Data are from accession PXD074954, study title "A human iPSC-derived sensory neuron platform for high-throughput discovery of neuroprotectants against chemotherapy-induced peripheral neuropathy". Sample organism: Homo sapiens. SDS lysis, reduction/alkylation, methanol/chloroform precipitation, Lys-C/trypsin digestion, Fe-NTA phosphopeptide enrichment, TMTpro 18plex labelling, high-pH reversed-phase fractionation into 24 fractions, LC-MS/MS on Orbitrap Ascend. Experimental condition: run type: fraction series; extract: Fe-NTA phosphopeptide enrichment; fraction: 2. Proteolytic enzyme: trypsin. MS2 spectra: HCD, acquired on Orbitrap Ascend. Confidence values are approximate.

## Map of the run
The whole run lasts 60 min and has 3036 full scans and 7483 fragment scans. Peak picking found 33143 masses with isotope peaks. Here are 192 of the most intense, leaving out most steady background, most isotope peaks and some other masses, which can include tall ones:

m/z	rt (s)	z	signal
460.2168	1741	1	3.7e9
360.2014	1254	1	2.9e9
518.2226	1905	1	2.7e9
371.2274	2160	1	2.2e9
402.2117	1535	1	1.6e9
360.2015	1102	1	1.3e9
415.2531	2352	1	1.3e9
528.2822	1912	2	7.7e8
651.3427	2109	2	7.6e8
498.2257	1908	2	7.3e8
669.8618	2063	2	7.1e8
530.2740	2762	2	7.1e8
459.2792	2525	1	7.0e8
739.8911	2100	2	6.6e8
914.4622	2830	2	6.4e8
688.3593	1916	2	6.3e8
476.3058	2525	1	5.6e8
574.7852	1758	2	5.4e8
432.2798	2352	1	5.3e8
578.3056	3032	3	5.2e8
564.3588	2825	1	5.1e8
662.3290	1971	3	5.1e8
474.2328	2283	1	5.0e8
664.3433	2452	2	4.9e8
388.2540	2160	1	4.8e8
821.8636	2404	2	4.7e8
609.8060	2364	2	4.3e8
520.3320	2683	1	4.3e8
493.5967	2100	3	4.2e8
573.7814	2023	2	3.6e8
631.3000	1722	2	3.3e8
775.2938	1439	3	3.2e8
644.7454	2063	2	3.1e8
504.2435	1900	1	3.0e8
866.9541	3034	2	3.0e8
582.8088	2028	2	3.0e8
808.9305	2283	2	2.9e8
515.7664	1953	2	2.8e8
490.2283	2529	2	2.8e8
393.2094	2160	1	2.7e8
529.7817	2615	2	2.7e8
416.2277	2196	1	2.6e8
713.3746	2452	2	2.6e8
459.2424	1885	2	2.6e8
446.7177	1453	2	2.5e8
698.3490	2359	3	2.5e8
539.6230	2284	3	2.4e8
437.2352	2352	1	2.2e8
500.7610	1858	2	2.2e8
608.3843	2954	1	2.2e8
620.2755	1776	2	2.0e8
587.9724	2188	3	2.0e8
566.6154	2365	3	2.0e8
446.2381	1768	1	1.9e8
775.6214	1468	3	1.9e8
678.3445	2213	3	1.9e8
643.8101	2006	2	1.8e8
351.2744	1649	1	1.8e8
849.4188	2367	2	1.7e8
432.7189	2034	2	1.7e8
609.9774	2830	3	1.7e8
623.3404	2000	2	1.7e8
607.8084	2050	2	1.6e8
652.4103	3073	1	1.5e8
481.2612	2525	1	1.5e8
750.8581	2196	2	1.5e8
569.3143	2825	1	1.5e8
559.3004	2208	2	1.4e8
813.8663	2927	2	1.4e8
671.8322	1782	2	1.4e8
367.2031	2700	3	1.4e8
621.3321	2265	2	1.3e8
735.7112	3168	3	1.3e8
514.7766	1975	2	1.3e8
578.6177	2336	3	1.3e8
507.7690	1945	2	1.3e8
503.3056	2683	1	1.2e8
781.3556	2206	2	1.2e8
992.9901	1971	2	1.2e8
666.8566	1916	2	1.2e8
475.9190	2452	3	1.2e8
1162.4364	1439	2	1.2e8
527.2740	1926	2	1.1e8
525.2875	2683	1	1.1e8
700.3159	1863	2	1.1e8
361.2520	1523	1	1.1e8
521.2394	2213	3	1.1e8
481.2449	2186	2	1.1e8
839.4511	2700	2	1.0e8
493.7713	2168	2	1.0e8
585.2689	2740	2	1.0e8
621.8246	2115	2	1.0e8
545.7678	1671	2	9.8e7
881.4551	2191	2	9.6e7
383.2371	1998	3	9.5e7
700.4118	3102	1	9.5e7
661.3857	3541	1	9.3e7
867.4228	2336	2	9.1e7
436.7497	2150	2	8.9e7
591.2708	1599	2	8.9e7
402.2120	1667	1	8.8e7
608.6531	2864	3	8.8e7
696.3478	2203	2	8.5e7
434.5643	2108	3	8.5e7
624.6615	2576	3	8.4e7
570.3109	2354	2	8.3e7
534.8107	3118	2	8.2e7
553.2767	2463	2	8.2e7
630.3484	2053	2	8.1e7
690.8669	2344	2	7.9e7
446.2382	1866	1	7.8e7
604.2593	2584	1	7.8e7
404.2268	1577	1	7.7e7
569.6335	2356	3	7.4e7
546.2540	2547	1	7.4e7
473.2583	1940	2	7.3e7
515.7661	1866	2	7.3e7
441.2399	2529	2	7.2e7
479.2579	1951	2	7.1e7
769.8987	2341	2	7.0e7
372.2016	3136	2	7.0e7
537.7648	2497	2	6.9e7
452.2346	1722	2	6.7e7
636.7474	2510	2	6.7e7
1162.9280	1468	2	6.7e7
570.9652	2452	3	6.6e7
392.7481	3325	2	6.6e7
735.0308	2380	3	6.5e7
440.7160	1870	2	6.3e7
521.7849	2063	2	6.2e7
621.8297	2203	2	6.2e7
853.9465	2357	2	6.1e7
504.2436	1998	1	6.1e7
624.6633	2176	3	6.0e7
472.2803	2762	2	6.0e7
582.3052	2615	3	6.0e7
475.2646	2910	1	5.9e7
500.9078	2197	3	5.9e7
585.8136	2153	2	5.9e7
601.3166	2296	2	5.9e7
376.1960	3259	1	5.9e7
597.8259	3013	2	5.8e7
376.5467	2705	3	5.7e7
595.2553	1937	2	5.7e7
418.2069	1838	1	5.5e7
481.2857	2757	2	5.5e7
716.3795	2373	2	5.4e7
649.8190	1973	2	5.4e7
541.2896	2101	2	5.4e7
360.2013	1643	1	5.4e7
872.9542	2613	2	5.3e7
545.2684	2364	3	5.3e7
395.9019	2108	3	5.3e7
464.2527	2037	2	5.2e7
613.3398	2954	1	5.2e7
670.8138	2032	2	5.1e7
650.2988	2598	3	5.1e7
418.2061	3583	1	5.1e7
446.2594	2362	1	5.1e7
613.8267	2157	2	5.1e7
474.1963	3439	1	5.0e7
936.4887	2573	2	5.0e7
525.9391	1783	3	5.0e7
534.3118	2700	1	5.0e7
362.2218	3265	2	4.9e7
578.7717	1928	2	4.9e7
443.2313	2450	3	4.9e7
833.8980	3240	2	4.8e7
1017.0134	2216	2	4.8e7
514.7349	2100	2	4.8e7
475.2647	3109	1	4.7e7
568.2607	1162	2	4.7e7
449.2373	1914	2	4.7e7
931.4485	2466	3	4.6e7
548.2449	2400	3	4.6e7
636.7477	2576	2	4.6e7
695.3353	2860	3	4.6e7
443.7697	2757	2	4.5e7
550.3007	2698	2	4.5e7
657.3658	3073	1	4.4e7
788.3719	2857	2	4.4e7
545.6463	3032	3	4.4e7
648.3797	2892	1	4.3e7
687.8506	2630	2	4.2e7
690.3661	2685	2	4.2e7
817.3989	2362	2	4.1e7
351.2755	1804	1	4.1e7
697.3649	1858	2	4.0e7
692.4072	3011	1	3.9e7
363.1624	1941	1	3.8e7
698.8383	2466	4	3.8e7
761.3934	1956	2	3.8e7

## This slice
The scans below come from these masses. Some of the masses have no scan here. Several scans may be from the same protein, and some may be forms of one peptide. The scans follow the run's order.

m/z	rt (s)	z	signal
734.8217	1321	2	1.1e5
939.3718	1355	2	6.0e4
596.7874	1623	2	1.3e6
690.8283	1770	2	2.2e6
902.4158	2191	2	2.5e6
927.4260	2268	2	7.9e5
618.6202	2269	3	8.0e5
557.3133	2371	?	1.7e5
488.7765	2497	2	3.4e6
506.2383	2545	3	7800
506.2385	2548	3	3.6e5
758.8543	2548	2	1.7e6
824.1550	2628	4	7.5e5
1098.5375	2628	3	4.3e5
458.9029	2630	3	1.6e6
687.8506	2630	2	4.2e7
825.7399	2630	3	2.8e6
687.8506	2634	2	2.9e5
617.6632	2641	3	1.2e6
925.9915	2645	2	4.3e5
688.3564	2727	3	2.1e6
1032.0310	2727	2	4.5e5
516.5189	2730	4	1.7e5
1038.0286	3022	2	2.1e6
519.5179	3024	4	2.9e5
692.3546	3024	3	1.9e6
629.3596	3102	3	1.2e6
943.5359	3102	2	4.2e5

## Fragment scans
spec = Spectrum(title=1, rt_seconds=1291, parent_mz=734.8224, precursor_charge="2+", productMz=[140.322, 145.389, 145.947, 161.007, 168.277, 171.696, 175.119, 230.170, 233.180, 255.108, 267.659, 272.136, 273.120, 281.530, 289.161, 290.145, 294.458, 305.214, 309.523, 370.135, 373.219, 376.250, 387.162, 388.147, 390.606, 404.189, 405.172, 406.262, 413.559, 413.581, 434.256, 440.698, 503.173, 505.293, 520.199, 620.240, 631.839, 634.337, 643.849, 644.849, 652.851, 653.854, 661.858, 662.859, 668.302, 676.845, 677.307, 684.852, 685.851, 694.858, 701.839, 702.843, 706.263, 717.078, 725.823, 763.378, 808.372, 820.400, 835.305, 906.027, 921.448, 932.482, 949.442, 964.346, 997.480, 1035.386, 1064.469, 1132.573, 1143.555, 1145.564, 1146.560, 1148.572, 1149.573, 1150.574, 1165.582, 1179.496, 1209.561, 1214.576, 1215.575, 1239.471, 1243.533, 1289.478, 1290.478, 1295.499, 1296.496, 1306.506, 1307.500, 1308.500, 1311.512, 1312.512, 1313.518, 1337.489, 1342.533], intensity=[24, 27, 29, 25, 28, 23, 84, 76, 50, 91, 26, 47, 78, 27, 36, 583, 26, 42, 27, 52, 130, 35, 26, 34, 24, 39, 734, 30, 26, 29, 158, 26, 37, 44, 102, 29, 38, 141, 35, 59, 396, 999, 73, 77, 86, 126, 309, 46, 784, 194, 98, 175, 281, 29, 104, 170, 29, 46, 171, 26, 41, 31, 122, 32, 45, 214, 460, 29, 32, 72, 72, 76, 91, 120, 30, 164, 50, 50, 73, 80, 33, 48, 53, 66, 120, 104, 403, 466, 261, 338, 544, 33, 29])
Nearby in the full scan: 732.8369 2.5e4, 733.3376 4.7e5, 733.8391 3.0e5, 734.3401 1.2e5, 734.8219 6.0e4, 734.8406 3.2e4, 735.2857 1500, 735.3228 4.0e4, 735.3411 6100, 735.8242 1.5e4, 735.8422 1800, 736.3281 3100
Putative IDs: {"(tmtpro)-EAEEGEDDRD": 0.99}
Protein: Heterogeneous nuclear ribonucleoproteins C1/C2 (HNRNPC, P07910) (or a close relative)
Annotation: 405.172 -> y3, 290.145 -> y2, 1064.469 -> b7, 706.263 -> y6, 1035.386 -> y9, 835.305 -> y7, 763.378 -> b4, 1179.496 -> b8, 434.256 -> b1, 634.337 -> b3, 949.442 -> b6, 520.199 -> y4, 668.302 -> b9++, 273.120 -> y2-NH3, 272.136 -> y2-H2O, 820.400 -> b5, 505.293 -> b2, 305.214 -> tag ion, 921.448 -> a6, 503.173 -> y4-NH3, 388.147 -> y3-NH3, 964.346 -> y8, 406.262 -> a1, 387.162 -> y3-H2O

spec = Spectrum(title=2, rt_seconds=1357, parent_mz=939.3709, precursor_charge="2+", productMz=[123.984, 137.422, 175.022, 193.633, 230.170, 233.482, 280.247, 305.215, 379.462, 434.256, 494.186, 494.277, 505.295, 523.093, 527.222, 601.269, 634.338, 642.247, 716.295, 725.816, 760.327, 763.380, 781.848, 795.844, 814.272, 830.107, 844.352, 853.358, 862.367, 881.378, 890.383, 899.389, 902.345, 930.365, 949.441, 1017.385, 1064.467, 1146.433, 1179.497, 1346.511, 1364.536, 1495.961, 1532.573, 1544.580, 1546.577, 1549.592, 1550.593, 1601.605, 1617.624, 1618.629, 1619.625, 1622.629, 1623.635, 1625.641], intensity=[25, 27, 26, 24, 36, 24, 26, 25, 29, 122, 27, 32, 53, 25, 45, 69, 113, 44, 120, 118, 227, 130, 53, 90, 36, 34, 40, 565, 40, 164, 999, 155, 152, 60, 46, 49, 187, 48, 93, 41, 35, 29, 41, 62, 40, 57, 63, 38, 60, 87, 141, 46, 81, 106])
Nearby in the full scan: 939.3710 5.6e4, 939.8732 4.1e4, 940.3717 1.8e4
Against scan 1, this peptide measures about 409.10 Da heavier. Recurring here: that scan's b1, b2, b3, b4, b6, b7 and b8. Shifted by that mass: that scan's y3 to 814.272 (y7 here).
Putative IDs: {"(tmtpro)-EAEEGEDDRDS(ph)ANG": 0.99}
Protein: Heterogeneous nuclear ribonucleoproteins C1/C2 (HNRNPC, P07910)
Annotation: 890.383 -> parent-H3PO4++, 760.327 -> b11-H3PO4++, 1064.467 -> b7, 1619.625 -> b11 13C2, 763.380 -> b4, 434.256 -> b1, 716.295 -> y7-H3PO4, 725.816 -> b10++, 634.338 -> b3, 1179.497 -> b8, 795.844 -> b12-H3PO4++, 1618.629 -> b11 13C, 601.269 -> y6-H3PO4, 930.365 -> parent-H2O++, 1617.624 -> b11, 505.295 -> b2, 1017.385 -> y10-H3PO4, 1146.433 -> y11-H3PO4, 949.441 -> b6, 1346.511 -> y13-H3PO4, 814.272 -> y7, 305.215 -> tag ion

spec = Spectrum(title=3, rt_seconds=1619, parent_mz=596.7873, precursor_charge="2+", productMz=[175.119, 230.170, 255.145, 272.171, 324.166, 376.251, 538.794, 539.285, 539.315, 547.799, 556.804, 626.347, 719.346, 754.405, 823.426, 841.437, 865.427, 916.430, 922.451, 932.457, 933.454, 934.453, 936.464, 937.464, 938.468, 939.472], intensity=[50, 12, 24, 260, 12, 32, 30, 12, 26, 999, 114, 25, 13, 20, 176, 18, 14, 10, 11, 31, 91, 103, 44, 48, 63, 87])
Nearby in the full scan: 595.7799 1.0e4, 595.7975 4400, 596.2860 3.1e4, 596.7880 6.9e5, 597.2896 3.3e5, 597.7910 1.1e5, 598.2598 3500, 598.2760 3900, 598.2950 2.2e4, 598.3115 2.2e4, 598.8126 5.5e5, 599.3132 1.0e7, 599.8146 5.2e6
Putative IDs: {"(tmtpro)-AYSQS(ph)PR": 0.99}
Protein: USP6 N-terminal-like protein (USP6NL, Q92738)
Annotation: 547.799 -> parent-H3PO4++, 272.171 -> y2, 823.426 -> b5-H3PO4, 175.119 -> y1, 376.251 -> b1, 539.315 -> b2, 626.347 -> b3, 255.145 -> y2-NH3, 754.405 -> b4, 719.346 -> y6-H3PO4

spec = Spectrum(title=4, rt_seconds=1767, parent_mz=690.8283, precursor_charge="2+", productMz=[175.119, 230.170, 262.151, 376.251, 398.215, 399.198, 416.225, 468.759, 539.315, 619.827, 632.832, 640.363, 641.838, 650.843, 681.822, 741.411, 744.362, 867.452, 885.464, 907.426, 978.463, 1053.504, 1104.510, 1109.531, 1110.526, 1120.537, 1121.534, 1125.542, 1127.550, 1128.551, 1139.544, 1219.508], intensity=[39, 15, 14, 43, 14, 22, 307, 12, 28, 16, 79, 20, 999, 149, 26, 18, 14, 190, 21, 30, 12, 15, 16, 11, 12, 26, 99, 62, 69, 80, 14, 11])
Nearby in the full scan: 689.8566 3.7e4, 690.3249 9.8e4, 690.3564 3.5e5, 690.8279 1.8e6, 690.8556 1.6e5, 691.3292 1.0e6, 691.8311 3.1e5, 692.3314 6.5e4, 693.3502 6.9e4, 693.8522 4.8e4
Putative IDs: {"(tmtpro)-AYTTGS(ph)PGSR": 0.99}
Protein: Rho family-interacting cell polarization regulator 1 (RIPOR1, Q6ZS17)
Annotation: 641.838 -> parent-H3PO4++, 416.225 -> y4, 867.452 -> b6-H3PO4, 376.251 -> b1, 175.119 -> y1, 907.426 -> y9-H3PO4, 539.315 -> b2, 681.822 -> parent-H2O++, 399.198 -> y4-NH3, 640.363 -> b3, 741.411 -> b4, 262.151 -> y2, 744.362 -> y8-H3PO4, 398.215 -> y4-H2O

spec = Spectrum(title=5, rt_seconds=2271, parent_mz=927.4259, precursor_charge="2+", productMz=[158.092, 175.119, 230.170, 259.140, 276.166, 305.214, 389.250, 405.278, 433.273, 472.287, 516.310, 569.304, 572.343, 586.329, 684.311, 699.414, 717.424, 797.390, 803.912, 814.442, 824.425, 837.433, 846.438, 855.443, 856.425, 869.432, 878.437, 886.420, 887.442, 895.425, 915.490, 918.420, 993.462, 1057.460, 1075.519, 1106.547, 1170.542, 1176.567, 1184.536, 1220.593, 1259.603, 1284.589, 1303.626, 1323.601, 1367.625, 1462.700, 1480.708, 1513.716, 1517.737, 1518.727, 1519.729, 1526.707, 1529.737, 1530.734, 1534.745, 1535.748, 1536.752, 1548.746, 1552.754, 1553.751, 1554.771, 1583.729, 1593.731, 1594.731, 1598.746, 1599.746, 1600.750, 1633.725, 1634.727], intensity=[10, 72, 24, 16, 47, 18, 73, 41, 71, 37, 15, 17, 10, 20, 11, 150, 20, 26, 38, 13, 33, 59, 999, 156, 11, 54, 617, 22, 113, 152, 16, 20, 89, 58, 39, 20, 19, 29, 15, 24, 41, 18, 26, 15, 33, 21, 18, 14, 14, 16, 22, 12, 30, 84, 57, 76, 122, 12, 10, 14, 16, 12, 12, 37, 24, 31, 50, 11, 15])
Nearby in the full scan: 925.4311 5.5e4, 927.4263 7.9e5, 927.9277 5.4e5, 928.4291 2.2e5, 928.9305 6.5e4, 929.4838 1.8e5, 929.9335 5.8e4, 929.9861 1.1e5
Putative IDs: {"(tmtpro)-QM(ox)TC(cam)TDINT(ph)LTR": 0.99}
Protein: Outer dense fiber protein 2 (ODF2, Q5BJF6)
Annotation: 878.437 -> parent-H3PO4++, 895.425 -> parent-CH4SO++, 699.414 -> y6-H3PO4, 993.462 -> b6-CH4SO, 389.250 -> y3, 175.119 -> y1, 433.273 -> b1, 1057.460 -> b6, 276.166 -> y2, 405.278 -> a1, 1075.519 -> y9-H3PO4, 472.287 -> y4-H3PO4, 1367.625 -> b9-H3PO4, 1176.567 -> y10-H3PO4, 797.390 -> y6, 1220.593 -> b8-CH4SO, 1106.547 -> b7-CH4SO, 586.329 -> y5-H3PO4, 918.420 -> parent-H2O++, 1170.542 -> b7, 1480.708 -> b10-H3PO4, 305.214 -> tag ion, 1284.589 -> b8, 259.140 -> y2-NH3, 915.490 -> y8-H3PO4, 1323.601 -> y11-H3PO4, 516.310 -> b2-CH4SO, 814.442 -> y7-H3PO4, 684.311 -> y5, 158.092 -> y1-NH3

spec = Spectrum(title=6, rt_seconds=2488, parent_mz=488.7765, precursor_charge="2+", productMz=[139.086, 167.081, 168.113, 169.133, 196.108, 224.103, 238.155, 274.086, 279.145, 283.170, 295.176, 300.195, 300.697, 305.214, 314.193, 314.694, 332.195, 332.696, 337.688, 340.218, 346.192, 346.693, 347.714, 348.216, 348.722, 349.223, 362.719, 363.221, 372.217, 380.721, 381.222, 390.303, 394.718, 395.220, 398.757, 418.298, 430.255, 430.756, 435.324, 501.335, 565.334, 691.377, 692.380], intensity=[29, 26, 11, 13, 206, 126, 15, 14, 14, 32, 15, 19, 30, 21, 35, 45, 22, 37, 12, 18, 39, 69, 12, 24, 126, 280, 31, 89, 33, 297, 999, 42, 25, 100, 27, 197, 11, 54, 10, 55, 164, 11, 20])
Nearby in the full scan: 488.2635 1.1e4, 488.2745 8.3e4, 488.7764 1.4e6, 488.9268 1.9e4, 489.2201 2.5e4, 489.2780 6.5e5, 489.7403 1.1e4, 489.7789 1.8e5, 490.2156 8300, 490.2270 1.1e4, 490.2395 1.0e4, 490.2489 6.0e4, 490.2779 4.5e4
Putative IDs: {"(tmtpro)-LM(ox)GS(-h2o)PVA": 0.40, "another sequence or form": 0.60}
Protein: Serine/Arginine-related protein 53 (RSRC1, Q96IZ7), if the peptide is right
Annotation: 418.298 -> b1, 565.334 -> b2, 501.335 -> b2-CH4SO, 390.303 -> a1, 305.214 -> tag ion, 691.377 -> b4

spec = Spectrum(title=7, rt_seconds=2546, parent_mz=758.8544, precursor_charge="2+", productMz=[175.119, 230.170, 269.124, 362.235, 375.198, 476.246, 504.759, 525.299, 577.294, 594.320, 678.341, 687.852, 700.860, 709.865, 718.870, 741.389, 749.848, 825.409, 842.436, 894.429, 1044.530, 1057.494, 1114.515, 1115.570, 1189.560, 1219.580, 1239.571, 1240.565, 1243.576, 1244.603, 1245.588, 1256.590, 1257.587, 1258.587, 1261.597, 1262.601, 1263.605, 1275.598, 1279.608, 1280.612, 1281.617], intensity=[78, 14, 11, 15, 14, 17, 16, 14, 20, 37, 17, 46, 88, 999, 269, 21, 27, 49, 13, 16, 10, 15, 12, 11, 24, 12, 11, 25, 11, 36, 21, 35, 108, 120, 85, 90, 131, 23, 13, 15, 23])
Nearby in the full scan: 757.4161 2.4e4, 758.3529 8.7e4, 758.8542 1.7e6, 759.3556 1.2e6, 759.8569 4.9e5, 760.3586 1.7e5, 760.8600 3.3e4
Putative IDs: {"(tmtpro)-GYS(ph)FTTTAER": 0.99}
Protein: Actin, cytoplasmic 2 (ACTG1, P63261) (or a close relative)
Annotation: 709.865 -> parent-H3PO4++, 175.119 -> y1, 825.409 -> y7, 594.320 -> b3-H3PO4, 1244.603 -> b9-H3PO4, 749.848 -> parent-H2O++, 741.389 -> b4-H3PO4, 577.294 -> y5, 678.341 -> y6, 476.246 -> y4, 894.429 -> y8-H3PO4, 362.235 -> b1, 1057.494 -> y9-H3PO4, 525.299 -> b2, 375.198 -> y3, 842.436 -> b5-H3PO4, 1115.570 -> b8-H3PO4, 1044.530 -> b7-H3PO4

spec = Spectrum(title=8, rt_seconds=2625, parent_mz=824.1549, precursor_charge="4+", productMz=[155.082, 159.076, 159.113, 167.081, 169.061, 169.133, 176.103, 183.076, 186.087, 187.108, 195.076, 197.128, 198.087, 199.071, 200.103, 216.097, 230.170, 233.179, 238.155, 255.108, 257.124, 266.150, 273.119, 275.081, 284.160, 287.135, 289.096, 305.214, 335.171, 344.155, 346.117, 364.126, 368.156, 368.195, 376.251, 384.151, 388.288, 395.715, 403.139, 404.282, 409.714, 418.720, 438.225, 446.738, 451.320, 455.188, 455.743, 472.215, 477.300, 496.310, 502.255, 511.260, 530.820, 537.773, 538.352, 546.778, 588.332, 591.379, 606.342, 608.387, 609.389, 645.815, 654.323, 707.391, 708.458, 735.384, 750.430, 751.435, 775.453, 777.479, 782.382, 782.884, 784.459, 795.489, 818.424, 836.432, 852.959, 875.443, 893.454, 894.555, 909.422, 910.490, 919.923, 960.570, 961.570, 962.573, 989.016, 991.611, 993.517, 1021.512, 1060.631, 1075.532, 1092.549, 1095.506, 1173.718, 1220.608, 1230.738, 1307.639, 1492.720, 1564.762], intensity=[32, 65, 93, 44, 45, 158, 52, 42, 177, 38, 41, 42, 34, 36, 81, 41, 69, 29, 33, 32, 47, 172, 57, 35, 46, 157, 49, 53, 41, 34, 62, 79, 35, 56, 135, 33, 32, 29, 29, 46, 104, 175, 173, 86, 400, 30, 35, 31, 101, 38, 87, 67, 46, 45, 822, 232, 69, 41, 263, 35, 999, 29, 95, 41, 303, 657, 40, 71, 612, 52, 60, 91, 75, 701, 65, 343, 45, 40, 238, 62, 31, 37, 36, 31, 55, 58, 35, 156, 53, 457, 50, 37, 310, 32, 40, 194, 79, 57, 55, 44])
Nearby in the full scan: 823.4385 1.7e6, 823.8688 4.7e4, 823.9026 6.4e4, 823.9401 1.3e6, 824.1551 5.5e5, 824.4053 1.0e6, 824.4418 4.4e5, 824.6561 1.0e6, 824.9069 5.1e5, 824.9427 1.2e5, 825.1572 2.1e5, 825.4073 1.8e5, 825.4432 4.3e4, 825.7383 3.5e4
Putative IDs: {"(tmtpro)-ATEETGQAQSGQANC(cam)QGLS(ph)PVSVASK(tmtpro)": 0.99}
Protein: Zinc finger transcription factor Trps1 (TRPS1, Q9UHF7)
Annotation: 609.389 -> y3, 538.352 -> y2, 795.489 -> y5, 735.384 -> b4, 1021.512 -> b7, 451.320 -> y1, 836.432 -> b5, 1092.549 -> b8, 708.458 -> y4, 606.342 -> b3, 893.454 -> b6, 1220.608 -> b9, 186.087 -> int(GQ), 266.150 -> int(PVS-H2O), 169.133 -> int(PV-CO), 287.135 -> int(TGQ), 991.611 -> y7, 376.251 -> b1, 477.300 -> b2, 159.113 -> int(VS-CO), 200.103 -> int(QA), 364.126 -> int(S(ph)PV), 1230.738 -> y10-H3PO4, 588.332 -> b3-H2O, 818.424 -> b5-H2O, 159.076 -> int(TG), 346.117 -> int(ANC(cam)), 894.555 -> y6, 273.119 -> int(QSG), 1307.639 -> b10, 1492.720 -> b12, 993.517 -> a7, 305.214 -> tag ion, 777.479 -> y5-H2O, 1060.631 -> y8-H3PO4, 289.096 -> int(C(cam)Q), 257.124 -> int(GQA), 530.820 -> y8-H3PO4++, 284.160 -> int(PVS), 197.128 -> int(PV), 591.379 -> y3-H2O, 707.391 -> a4, 216.097 -> int(QS), 1173.718 -> y9-H3PO4, 875.443 -> b6-H2O, 187.108 -> int(VS), 496.310 -> y7++, 1075.532 -> b8-NH3, 275.081 -> int(NC(cam)), 344.155 -> int(AQSG), 198.087 -> int(QS-H2O), 255.108 -> int(QSG-H2O), 403.139 -> int(NC(cam)Q)

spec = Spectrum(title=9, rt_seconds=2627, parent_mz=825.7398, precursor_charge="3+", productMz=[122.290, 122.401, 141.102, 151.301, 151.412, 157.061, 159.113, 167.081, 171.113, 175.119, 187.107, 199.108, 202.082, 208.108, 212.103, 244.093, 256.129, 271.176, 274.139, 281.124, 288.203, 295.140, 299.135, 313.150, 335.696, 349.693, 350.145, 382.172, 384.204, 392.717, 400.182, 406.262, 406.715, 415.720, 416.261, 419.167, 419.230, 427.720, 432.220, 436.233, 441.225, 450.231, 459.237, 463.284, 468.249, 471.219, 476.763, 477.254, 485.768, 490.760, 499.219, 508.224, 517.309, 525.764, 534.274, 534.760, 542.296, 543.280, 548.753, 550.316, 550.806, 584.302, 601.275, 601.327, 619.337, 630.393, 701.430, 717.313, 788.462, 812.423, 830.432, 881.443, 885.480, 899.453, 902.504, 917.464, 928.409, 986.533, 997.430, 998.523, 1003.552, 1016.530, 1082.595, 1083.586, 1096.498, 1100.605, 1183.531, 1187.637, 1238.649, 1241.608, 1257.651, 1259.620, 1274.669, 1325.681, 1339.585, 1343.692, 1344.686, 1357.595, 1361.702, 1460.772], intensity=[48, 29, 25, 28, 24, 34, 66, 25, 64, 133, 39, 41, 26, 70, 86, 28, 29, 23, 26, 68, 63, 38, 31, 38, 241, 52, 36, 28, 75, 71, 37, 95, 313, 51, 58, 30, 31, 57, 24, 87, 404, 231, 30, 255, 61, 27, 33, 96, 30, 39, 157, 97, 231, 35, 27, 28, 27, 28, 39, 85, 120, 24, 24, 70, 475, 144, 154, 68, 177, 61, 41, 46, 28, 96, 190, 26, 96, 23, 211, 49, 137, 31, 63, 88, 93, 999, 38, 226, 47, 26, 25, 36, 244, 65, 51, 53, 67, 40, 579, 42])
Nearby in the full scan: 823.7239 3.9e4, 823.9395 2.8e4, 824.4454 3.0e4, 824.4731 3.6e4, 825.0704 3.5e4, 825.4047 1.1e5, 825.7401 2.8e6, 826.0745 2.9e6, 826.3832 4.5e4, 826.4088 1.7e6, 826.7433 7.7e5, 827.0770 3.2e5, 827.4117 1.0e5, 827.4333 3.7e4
Putative IDs: {"(tmtpro)-TGSS(ph)PNSVSSSPTNSAITQLR": 0.98}
Protein: Zinc finger E-box-binding homeobox 2 (ZEB2, O60315)
Annotation: 1100.605 -> y10, 1361.702 -> y13, 619.337 -> b4-H3PO4, 463.284 -> b2, 1274.669 -> y12, 517.309 -> y4, 1187.637 -> y11, 997.430 -> b7-H2O, 902.504 -> y8, 788.462 -> y7, 701.430 -> y6, 630.393 -> y5, 1003.552 -> y9, 175.119 -> y1, 550.806 -> y10++, 928.409 -> b6, 406.262 -> b1, 1096.498 -> b8-H2O, 1083.586 -> y10-NH3, 212.103 -> int(PN), 550.316 -> b3, 717.313 -> b4, 281.124 -> int(PNS-H2O), 1344.686 -> y13-NH3, 159.113 -> int(SV-CO), 171.113 -> int(PT-CO), 288.203 -> y2, 1082.595 -> y10-H2O, 416.261 -> y3, 1343.692 -> y13-H2O, 1460.772 -> y14, 199.108 -> int(PT), 830.432 -> b6-H3PO4, 1357.595 -> b11-H2O, 187.107 -> int(SV), 313.150 -> int(PTN), 1183.531 -> b9-H2O, 295.140 -> int(PTN-H2O), 400.182 -> int(SPTN), 1016.530 -> b8-H3PO4, 299.135 -> int(PNS), 256.129 -> int(SVS-H2O), 885.480 -> y8-NH3, 542.296 -> y10-NH3++, 471.219 -> int(PTNSA), 202.082 -> int(NS), 274.139 -> int(SVS), 917.464 -> b7-H3PO4, 1257.651 -> y12-NH3, 584.302 -> int(PTNSAI), 986.533 -> y9-NH3, 271.176 -> y2-NH3

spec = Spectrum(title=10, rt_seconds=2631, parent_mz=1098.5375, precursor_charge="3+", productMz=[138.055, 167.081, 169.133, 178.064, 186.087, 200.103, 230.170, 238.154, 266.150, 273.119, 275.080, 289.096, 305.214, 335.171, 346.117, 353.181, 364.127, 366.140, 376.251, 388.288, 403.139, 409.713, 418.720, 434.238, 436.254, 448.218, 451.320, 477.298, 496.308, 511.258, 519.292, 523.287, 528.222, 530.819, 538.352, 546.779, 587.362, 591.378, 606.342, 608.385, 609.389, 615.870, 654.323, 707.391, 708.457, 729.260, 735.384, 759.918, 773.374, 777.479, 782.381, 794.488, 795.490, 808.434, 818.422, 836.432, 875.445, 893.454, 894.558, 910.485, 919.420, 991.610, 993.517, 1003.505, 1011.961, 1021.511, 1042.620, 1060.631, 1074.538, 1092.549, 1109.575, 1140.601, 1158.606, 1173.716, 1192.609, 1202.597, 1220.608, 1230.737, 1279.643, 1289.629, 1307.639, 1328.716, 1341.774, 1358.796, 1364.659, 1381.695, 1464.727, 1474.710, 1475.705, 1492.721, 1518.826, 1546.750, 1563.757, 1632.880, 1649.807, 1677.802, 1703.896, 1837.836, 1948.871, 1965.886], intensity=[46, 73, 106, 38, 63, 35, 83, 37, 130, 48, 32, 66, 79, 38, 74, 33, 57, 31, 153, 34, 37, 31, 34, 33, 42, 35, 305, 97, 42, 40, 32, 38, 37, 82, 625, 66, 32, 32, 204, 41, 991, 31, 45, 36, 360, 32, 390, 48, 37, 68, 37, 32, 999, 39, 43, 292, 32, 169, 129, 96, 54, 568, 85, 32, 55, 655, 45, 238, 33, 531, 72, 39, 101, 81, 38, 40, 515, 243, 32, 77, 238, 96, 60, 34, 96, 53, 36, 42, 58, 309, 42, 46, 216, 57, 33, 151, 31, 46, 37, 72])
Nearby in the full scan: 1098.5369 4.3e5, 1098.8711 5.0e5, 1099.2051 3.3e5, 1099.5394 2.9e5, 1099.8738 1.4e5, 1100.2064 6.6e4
The same neutral mass as scan 8, at another charge and at about the same time. Recurring here: scan 8's y1, y2, y3, y4, y5, y6, y7 and y7++.
Putative IDs: {"(tmtpro)-ATEETGQAQSGQANC(cam)QGLS(ph)PVSVASK(tmtpro)": 0.99}
Protein: Zinc finger transcription factor Trps1 (TRPS1, Q9UHF7)
Annotation: 795.490 -> y5, 609.389 -> y3, 1021.511 -> b7, 538.352 -> y2, 991.610 -> y7, 1092.549 -> b8, 1220.608 -> b9, 735.384 -> b4, 708.457 -> y4, 1492.721 -> b12, 451.320 -> y1, 836.432 -> b5, 1230.737 -> y10-H3PO4, 1060.631 -> y8-H3PO4, 1307.639 -> b10, 1563.757 -> b13, 606.342 -> b3, 893.454 -> b6, 376.251 -> b1, 1677.802 -> b14, 894.558 -> y6, 1158.606 -> y8, 477.298 -> b2, 1328.716 -> y10, 1364.659 -> b11, 993.517 -> a7, 530.819 -> y8-H3PO4++, 1173.716 -> y9-H3PO4, 305.214 -> tag ion, 1289.629 -> b10-H2O, 346.117 -> int(ANC(cam)), 1965.886 -> b16, 777.479 -> y5-H2O, 289.096 -> int(C(cam)Q), 186.087 -> int(GQ), 1475.705 -> b12-NH3, 364.127 -> int(S(ph)PV), 1632.880 -> y13-H3PO4, 273.119 -> int(QSG), 759.918 -> y12-H3PO4++, 1837.836 -> b15, 818.422 -> b5-H2O, 496.308 -> y7++, 1518.826 -> y12-H3PO4, 1474.710 -> b12-H2O, 1202.597 -> b9-H2O, 808.434 -> a5, 1140.601 -> y8-H2O, 1192.609 -> a9, 403.139 -> int(NC(cam)Q), 1948.871 -> b16-NH3, 707.391 -> a4, 1464.727 -> a12, 200.103 -> int(QA), 1358.796 -> y11-H3PO4, 1074.538 -> b8-H2O, 1649.807 -> a14, 275.080 -> int(NC(cam)), 875.445 -> b6-H2O, 1279.643 -> a10, 1003.505 -> b7-H2O, 587.362 -> y9-H3PO4++, 591.378 -> y3-H2O, 615.870 -> y10-H3PO4++, 1703.896 -> y14-H3PO4

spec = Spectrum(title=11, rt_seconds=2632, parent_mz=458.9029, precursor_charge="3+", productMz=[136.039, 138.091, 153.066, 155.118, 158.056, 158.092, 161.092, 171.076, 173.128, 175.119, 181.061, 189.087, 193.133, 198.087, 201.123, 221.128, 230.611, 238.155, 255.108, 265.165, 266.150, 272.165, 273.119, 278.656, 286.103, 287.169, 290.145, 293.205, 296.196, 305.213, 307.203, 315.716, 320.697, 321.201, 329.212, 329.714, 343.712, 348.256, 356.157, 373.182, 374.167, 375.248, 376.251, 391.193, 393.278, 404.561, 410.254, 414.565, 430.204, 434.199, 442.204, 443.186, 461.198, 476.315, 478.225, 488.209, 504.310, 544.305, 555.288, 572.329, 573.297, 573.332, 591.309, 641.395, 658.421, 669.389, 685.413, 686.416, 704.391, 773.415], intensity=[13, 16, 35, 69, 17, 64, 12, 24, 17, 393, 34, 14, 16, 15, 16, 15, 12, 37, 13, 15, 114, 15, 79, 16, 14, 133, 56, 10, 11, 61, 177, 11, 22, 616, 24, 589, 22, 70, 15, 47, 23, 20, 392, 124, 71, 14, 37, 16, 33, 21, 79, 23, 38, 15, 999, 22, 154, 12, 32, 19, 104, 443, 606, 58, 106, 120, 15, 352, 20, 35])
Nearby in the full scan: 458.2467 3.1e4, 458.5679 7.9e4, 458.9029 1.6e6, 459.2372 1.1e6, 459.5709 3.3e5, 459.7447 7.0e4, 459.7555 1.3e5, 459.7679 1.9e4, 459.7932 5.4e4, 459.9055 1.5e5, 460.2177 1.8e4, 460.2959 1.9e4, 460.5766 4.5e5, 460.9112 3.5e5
Putative IDs: {"(tmtpro)-AQS(ph)LLSTDR": 0.99}
Protein: 26S proteasome non-ATPase regulatory subunit 11 (PSMD11, O00231)
Annotation: 478.225 -> y4, 591.309 -> y5, 573.332 -> b3-H3PO4, 175.119 -> y1, 376.251 -> b1, 686.416 -> b4-H3PO4, 504.310 -> b2, 391.193 -> y3, 573.297 -> y5-H2O, 273.119 -> y2-NH3, 348.256 -> a1, 158.092 -> y1-NH3, 305.213 -> tag ion, 290.145 -> y2, 373.182 -> y3-H2O, 461.198 -> y4-NH3, 773.415 -> y7-H3PO4, 171.076 -> int(ST-H2O), 374.167 -> y3-NH3, 704.391 -> y6, 173.128 -> int(LS-CO), 201.123 -> int(LS), 476.315 -> a2, 189.087 -> int(ST), 161.092 -> int(ST-CO), 230.611 -> y4-H2O++

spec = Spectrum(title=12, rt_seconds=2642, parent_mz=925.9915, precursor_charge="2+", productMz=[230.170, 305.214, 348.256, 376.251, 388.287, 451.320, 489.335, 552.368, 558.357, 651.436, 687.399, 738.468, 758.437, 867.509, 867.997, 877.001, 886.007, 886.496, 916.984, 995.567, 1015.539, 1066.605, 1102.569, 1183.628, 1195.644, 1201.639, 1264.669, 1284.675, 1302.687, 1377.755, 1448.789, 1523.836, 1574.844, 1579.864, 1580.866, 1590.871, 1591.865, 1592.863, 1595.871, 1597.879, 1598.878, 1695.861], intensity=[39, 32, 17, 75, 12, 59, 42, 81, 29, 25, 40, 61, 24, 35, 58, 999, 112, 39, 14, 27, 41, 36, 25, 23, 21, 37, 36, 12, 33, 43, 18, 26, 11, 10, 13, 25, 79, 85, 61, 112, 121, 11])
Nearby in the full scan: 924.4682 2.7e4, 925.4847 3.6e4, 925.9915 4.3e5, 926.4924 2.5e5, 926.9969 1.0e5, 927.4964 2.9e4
Putative IDs: {"(tmtpro)-AIS(ph)EAQESVTK(tmtpro)": 0.99}
Protein: Zinc finger CCCH domain-containing protein 14 (ZC3H14, Q6PJT7)
Annotation: 877.001 -> parent-H3PO4++, 552.368 -> y2, 376.251 -> b1, 738.468 -> y4, 451.320 -> y1, 1377.755 -> y10-H3PO4, 489.335 -> b2, 1015.539 -> b7-H3PO4, 687.399 -> b4-H3PO4, 886.496 -> b6-H3PO4, 1201.639 -> b9-H3PO4, 1066.605 -> y7, 1264.669 -> y9-H3PO4, 867.509 -> y5, 1302.687 -> b10-H3PO4, 305.214 -> tag ion, 558.357 -> b3-H3PO4, 995.567 -> y6, 651.436 -> y3, 1102.569 -> b8-H3PO4, 758.437 -> b5-H3PO4, 1195.644 -> y8, 348.256 -> a1, 916.984 -> parent-H2O++

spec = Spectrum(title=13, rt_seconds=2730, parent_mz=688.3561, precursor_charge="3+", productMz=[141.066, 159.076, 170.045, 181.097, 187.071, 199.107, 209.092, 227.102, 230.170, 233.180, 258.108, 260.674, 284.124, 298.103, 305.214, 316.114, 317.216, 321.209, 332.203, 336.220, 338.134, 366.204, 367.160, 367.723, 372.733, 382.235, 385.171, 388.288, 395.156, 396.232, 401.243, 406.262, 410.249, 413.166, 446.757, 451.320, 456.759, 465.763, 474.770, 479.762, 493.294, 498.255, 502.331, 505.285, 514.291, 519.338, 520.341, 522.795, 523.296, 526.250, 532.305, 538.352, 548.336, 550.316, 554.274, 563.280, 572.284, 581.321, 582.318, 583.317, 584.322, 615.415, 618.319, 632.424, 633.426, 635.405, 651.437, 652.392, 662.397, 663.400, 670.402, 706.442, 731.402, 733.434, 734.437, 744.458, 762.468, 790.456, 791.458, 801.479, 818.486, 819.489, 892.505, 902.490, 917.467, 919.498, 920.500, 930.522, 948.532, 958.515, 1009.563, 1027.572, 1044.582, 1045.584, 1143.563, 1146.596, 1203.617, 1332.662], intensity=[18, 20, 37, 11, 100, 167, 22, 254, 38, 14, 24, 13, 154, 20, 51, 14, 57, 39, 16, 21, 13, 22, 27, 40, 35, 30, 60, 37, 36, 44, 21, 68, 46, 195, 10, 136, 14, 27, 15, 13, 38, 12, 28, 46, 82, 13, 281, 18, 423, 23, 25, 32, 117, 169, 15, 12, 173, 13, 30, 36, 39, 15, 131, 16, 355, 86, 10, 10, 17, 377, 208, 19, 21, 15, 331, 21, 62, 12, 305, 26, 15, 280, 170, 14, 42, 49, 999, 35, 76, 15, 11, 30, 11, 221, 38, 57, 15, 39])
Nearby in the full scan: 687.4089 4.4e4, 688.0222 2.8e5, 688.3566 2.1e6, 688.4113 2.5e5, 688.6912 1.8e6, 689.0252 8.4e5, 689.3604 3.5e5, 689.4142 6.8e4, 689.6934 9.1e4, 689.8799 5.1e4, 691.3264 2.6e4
Putative IDs: {"(tmtpro)-TSGLAGEPEGELS(ph)K(tmtpro)": 0.99}
Protein: Transport and Golgi organization protein 1 homolog (MIA3, Q5JRA6)
Annotation: 920.500 -> b7, 523.296 -> y7-H3PO4++, 663.400 -> b4, 633.426 -> y3-H3PO4, 734.437 -> b5, 791.458 -> b6, 520.341 -> y2-H3PO4, 819.489 -> y5-H3PO4, 227.102 -> int(EP), 1045.584 -> y7-H3PO4, 413.166 -> int(GEPE), 572.284 -> y7++, 892.505 -> a7, 550.316 -> b3, 199.107 -> int(EP-CO), 284.124 -> int(GEP), 451.320 -> y1, 618.319 -> y2, 187.071 -> int(GE), 635.405 -> a4, 948.532 -> y6-H3PO4, 406.262 -> b1, 762.468 -> y4-H3PO4, 317.216 -> y3-H3PO4++, 1146.596 -> b9, 305.214 -> tag ion, 410.249 -> y5-H3PO4++, 917.467 -> y5, 1332.662 -> b11, 493.294 -> b2, 1143.563 -> y7, 532.305 -> b3-H2O, 258.108 -> int(AGE), 526.250 -> int(PEGEL), 209.092 -> int(EP-H2O), 366.204 -> y3++, 731.402 -> y3, 298.103 -> int(EGE-H2O), 159.076 -> int(GE-CO), 706.442 -> a5, 1203.617 -> b10, 474.770 -> y6-H3PO4++, 902.490 -> b7-H2O, 316.114 -> int(EGE), 260.674 -> y2-H3PO4++, 563.280 -> y7-H2O++

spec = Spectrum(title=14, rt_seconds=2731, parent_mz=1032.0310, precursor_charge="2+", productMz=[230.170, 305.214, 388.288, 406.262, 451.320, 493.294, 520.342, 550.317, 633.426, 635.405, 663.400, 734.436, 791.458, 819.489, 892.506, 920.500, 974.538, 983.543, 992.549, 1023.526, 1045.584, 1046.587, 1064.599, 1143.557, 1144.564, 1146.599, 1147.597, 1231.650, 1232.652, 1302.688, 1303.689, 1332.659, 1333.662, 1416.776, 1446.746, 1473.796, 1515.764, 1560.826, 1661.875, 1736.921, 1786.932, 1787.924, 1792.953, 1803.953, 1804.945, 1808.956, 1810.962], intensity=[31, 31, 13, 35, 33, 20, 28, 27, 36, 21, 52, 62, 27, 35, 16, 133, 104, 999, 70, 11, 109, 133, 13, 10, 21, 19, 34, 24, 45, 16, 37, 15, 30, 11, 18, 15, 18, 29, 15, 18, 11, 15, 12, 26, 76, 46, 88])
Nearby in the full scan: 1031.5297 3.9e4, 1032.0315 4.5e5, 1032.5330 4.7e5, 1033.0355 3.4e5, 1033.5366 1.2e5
Same neutral mass as scan 13, at another charge and at about the same time. The peaks in common include scan 13's b4, b5, b6, b7, b9, b11, y1 and y7.
Putative IDs: {"(tmtpro)-TSGLAGEPEGELS(ph)K(tmtpro)": 0.99}
Protein: Transport and Golgi organization protein 1 homolog (MIA3, Q5JRA6)
Annotation: 920.500 -> b7, 1046.587 -> y7-H3PO4 13C, 1045.584 -> y7-H3PO4, 734.436 -> b5, 663.400 -> b4, 633.426 -> y3-H3PO4, 406.262 -> b1, 819.489 -> y5-H3PO4, 451.320 -> y1, 305.214 -> tag ion, 520.342 -> y2-H3PO4, 550.317 -> b3, 791.458 -> b6, 1231.650 -> y9-H3PO4, 635.405 -> a4, 493.294 -> b2, 1146.599 -> b9, 892.506 -> a7, 1302.688 -> y10-H3PO4, 1332.659 -> b11, 1023.526 -> parent-NH3++, 1143.557 -> y7

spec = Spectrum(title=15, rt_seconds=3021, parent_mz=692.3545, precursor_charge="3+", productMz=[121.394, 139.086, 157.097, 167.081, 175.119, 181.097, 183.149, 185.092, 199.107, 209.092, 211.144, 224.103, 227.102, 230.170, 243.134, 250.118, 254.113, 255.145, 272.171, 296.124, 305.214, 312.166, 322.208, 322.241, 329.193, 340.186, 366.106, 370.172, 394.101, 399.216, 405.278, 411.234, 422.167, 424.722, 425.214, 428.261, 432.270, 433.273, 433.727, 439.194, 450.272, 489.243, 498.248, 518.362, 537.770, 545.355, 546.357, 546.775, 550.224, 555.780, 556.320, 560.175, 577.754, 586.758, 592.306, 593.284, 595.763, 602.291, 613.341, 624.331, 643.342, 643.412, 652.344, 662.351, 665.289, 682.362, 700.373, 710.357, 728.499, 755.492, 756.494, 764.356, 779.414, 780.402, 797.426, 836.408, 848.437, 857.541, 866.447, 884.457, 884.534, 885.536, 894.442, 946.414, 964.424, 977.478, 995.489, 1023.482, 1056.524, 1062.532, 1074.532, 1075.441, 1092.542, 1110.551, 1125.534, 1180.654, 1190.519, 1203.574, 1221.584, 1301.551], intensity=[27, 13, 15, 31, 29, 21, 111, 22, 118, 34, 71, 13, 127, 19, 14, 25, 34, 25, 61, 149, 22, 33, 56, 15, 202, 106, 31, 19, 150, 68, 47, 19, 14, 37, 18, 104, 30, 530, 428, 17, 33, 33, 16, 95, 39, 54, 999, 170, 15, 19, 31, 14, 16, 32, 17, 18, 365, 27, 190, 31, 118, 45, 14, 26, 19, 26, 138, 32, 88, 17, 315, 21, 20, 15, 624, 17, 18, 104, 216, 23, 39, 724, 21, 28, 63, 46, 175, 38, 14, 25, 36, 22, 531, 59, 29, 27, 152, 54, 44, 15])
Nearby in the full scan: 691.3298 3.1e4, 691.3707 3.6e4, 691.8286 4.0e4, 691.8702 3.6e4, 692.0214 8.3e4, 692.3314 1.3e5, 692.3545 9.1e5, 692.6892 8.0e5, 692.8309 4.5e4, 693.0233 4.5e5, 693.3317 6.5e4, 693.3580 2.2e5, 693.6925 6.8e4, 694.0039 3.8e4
Putative IDs: {"(tmtpro)-QLPLEPES(ph)PSGQVGPR": 0.99}
Protein: MAP7 domain-containing protein 1 (MAP7D1, Q3KQU3)
Annotation: 546.357 -> b2, 885.536 -> b5, 797.426 -> y8, 1092.542 -> y11-H3PO4, 433.273 -> b1, 433.727 -> y9-H3PO4++, 595.763 -> y11++, 756.494 -> b4, 866.447 -> y9-H3PO4, 329.193 -> y3, 613.341 -> y6, 995.489 -> y10-H3PO4, 546.775 -> y11-H3PO4++, 1190.519 -> y11, 394.101 -> int(PES(ph)), 700.373 -> y7, 227.102 -> int(EP), 199.107 -> int(EP-CO), 183.149 -> int(LP-CO), 340.186 -> int(PLE), 857.541 -> a5, 428.261 -> y4, 518.362 -> a2, 728.499 -> a4, 211.144 -> int(LP), 399.216 -> y8++, 964.424 -> y9, 272.171 -> y2, 405.278 -> a1, 643.412 -> b3, 1221.584 -> y12-H3PO4, 209.092 -> int(EP-H2O), 312.166 -> y3-NH3, 586.758 -> y11-H2O++, 556.320 -> y5, 167.081 -> int(PS-H2O), 175.119 -> y1, 946.414 -> y9-H2O, 1180.654 -> b8-H3PO4, 682.362 -> y7-H2O, 255.145 -> y2-NH3, 305.214 -> tag ion, 185.092 -> int(PS), 779.414 -> y8-H2O, 411.234 -> y4-NH3, 370.172 -> int(PSGQ), 498.248 -> y10-H3PO4++, 780.402 -> y8-NH3, 157.097 -> int(VG), 1301.551 -> y12-H2O, 243.134 -> int(LE)

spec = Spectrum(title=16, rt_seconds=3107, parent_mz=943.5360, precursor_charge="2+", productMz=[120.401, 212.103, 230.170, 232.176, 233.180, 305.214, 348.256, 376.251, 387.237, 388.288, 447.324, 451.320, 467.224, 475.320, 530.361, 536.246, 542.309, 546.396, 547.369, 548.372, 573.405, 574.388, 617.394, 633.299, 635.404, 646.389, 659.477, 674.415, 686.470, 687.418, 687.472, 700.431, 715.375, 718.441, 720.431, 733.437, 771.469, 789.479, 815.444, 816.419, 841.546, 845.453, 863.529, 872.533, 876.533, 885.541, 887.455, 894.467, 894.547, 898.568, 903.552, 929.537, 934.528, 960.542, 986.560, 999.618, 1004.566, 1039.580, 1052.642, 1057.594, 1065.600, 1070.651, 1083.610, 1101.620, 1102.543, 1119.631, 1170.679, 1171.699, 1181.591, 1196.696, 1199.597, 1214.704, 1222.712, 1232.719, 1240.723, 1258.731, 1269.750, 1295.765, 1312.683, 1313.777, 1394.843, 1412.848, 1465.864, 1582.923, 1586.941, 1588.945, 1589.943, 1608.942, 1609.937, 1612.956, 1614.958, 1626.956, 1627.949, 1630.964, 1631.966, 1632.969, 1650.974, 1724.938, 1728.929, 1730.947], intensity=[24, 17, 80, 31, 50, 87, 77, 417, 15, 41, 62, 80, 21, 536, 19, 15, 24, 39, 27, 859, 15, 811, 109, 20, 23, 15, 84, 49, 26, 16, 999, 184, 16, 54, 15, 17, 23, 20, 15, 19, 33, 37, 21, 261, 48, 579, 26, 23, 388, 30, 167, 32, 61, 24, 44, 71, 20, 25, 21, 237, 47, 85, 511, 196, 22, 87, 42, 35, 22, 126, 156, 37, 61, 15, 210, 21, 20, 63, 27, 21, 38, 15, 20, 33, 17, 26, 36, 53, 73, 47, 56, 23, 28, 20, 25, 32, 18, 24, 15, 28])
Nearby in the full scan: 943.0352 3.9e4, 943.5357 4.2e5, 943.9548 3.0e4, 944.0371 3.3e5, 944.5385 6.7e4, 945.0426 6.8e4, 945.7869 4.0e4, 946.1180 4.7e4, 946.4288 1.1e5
Putative IDs: {"(tmtpro)-AVVLPGGTATS(ph)PK(tmtpro)": 0.99}
Protein: Zinc finger protein 687 (ZNF687, Q8N1G0)
Annotation: 687.472 -> b4, 548.372 -> y2, 574.388 -> b3, 475.320 -> b2, 376.251 -> b1, 894.547 -> parent-H3PO4++, 1240.723 -> b11-H3PO4, 1101.620 -> y9-H3PO4, 1199.597 -> y9, 617.394 -> y3-H3PO4, 305.214 -> tag ion, 1070.651 -> b9, 659.477 -> a4, 451.320 -> y1, 348.256 -> a1, 999.618 -> b8, 447.324 -> a2, 934.528 -> parent-H2O++, 718.441 -> y4-H3PO4, 546.396 -> a3, 1214.704 -> y10-H3PO4, 1171.699 -> b10, 841.546 -> b6, 898.568 -> b7, 1312.683 -> y10, 887.455 -> y5, 1102.543 -> y8, 1181.591 -> y9-H2O, 1052.642 -> b9-H2O, 1313.777 -> y11-H3PO4, 789.479 -> y5-H3PO4, 1004.566 -> y8-H3PO4, 816.419 -> y4, 530.361 -> y2-H2O, 212.103 -> int(PGG), 715.375 -> y3, 1412.848 -> y12-H3PO4

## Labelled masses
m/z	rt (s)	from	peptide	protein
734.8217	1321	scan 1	(tmtpro)-EAEEGEDDRD	HNRNPC (or a close relative)
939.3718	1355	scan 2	(tmtpro)-EAEEGEDDRDS(ph)ANG	HNRNPC
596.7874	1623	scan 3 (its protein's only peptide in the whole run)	(tmtpro)-AYSQS(ph)PR	USP6NL (rests on one peptide)
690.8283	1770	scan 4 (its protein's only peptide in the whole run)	(tmtpro)-AYTTGS(ph)PGSR	RIPOR1 (rests on one peptide)
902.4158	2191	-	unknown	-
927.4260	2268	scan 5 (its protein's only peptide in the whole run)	(tmtpro)-QM(ox)TC(cam)TDINT(ph)LTR	ODF2 (rests on one peptide)
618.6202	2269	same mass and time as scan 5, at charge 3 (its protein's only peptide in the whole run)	(tmtpro)-QM(ox)TC(cam)TDINT(ph)LTR	ODF2 (rests on one peptide)
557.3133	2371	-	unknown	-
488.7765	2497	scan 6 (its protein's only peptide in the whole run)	(tmtpro)-LM(ox)GS(-h2o)PVA (only a guess)	RSRC1, if the peptide is right (rests on one peptide)
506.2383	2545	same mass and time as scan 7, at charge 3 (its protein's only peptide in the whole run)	(tmtpro)-GYS(ph)FTTTAER	ACTG1 (or a close relative) (rests on one peptide)
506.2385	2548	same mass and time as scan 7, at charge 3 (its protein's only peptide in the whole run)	(tmtpro)-GYS(ph)FTTTAER	ACTG1 (or a close relative) (rests on one peptide)
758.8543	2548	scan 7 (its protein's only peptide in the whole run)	(tmtpro)-GYS(ph)FTTTAER	ACTG1 (or a close relative) (rests on one peptide)
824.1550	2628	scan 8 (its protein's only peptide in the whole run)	(tmtpro)-ATEETGQAQSGQANC(cam)QGLS(ph)PVSVASK(tmtpro)	TRPS1 (rests on one peptide)
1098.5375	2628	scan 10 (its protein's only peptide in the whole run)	(tmtpro)-ATEETGQAQSGQANC(cam)QGLS(ph)PVSVASK(tmtpro)	TRPS1 (rests on one peptide)
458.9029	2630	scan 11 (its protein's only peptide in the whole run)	(tmtpro)-AQS(ph)LLSTDR	PSMD11 (rests on one peptide)
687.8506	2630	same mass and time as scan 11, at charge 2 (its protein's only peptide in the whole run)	(tmtpro)-AQS(ph)LLSTDR	PSMD11 (rests on one peptide)
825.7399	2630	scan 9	(tmtpro)-TGSS(ph)PNSVSSSPTNSAITQLR	ZEB2
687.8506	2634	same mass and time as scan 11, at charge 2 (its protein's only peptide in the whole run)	(tmtpro)-AQS(ph)LLSTDR	PSMD11 (rests on one peptide)
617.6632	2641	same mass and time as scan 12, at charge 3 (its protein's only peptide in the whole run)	(tmtpro)-AIS(ph)EAQESVTK(tmtpro)	ZC3H14 (rests on one peptide)
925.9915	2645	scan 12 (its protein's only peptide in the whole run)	(tmtpro)-AIS(ph)EAQESVTK(tmtpro)	ZC3H14 (rests on one peptide)
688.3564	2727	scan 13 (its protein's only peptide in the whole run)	(tmtpro)-TSGLAGEPEGELS(ph)K(tmtpro)	MIA3 (rests on one peptide)
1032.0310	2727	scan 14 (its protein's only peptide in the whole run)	(tmtpro)-TSGLAGEPEGELS(ph)K(tmtpro)	MIA3 (rests on one peptide)
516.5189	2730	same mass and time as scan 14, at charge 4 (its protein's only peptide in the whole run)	(tmtpro)-TSGLAGEPEGELS(ph)K(tmtpro)	MIA3 (rests on one peptide)
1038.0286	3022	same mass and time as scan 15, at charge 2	(tmtpro)-QLPLEPES(ph)PSGQVGPR	MAP7D1
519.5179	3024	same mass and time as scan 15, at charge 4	(tmtpro)-QLPLEPES(ph)PSGQVGPR	MAP7D1
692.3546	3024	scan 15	(tmtpro)-QLPLEPES(ph)PSGQVGPR	MAP7D1
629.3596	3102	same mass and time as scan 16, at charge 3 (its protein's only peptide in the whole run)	(tmtpro)-AVVLPGGTATS(ph)PK(tmtpro)	ZNF687 (rests on one peptide)
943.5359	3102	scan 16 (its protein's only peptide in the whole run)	(tmtpro)-AVVLPGGTATS(ph)PK(tmtpro)	ZNF687 (rests on one peptide)

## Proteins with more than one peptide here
- Scans 1 and 2: 2 peptides of Heterogeneous nuclear ribonucleoproteins C1/C2 (HNRNPC, P07910). These scans cover residues 289-302 of its 306 residues. 1 of the peptides could also come from a close relative.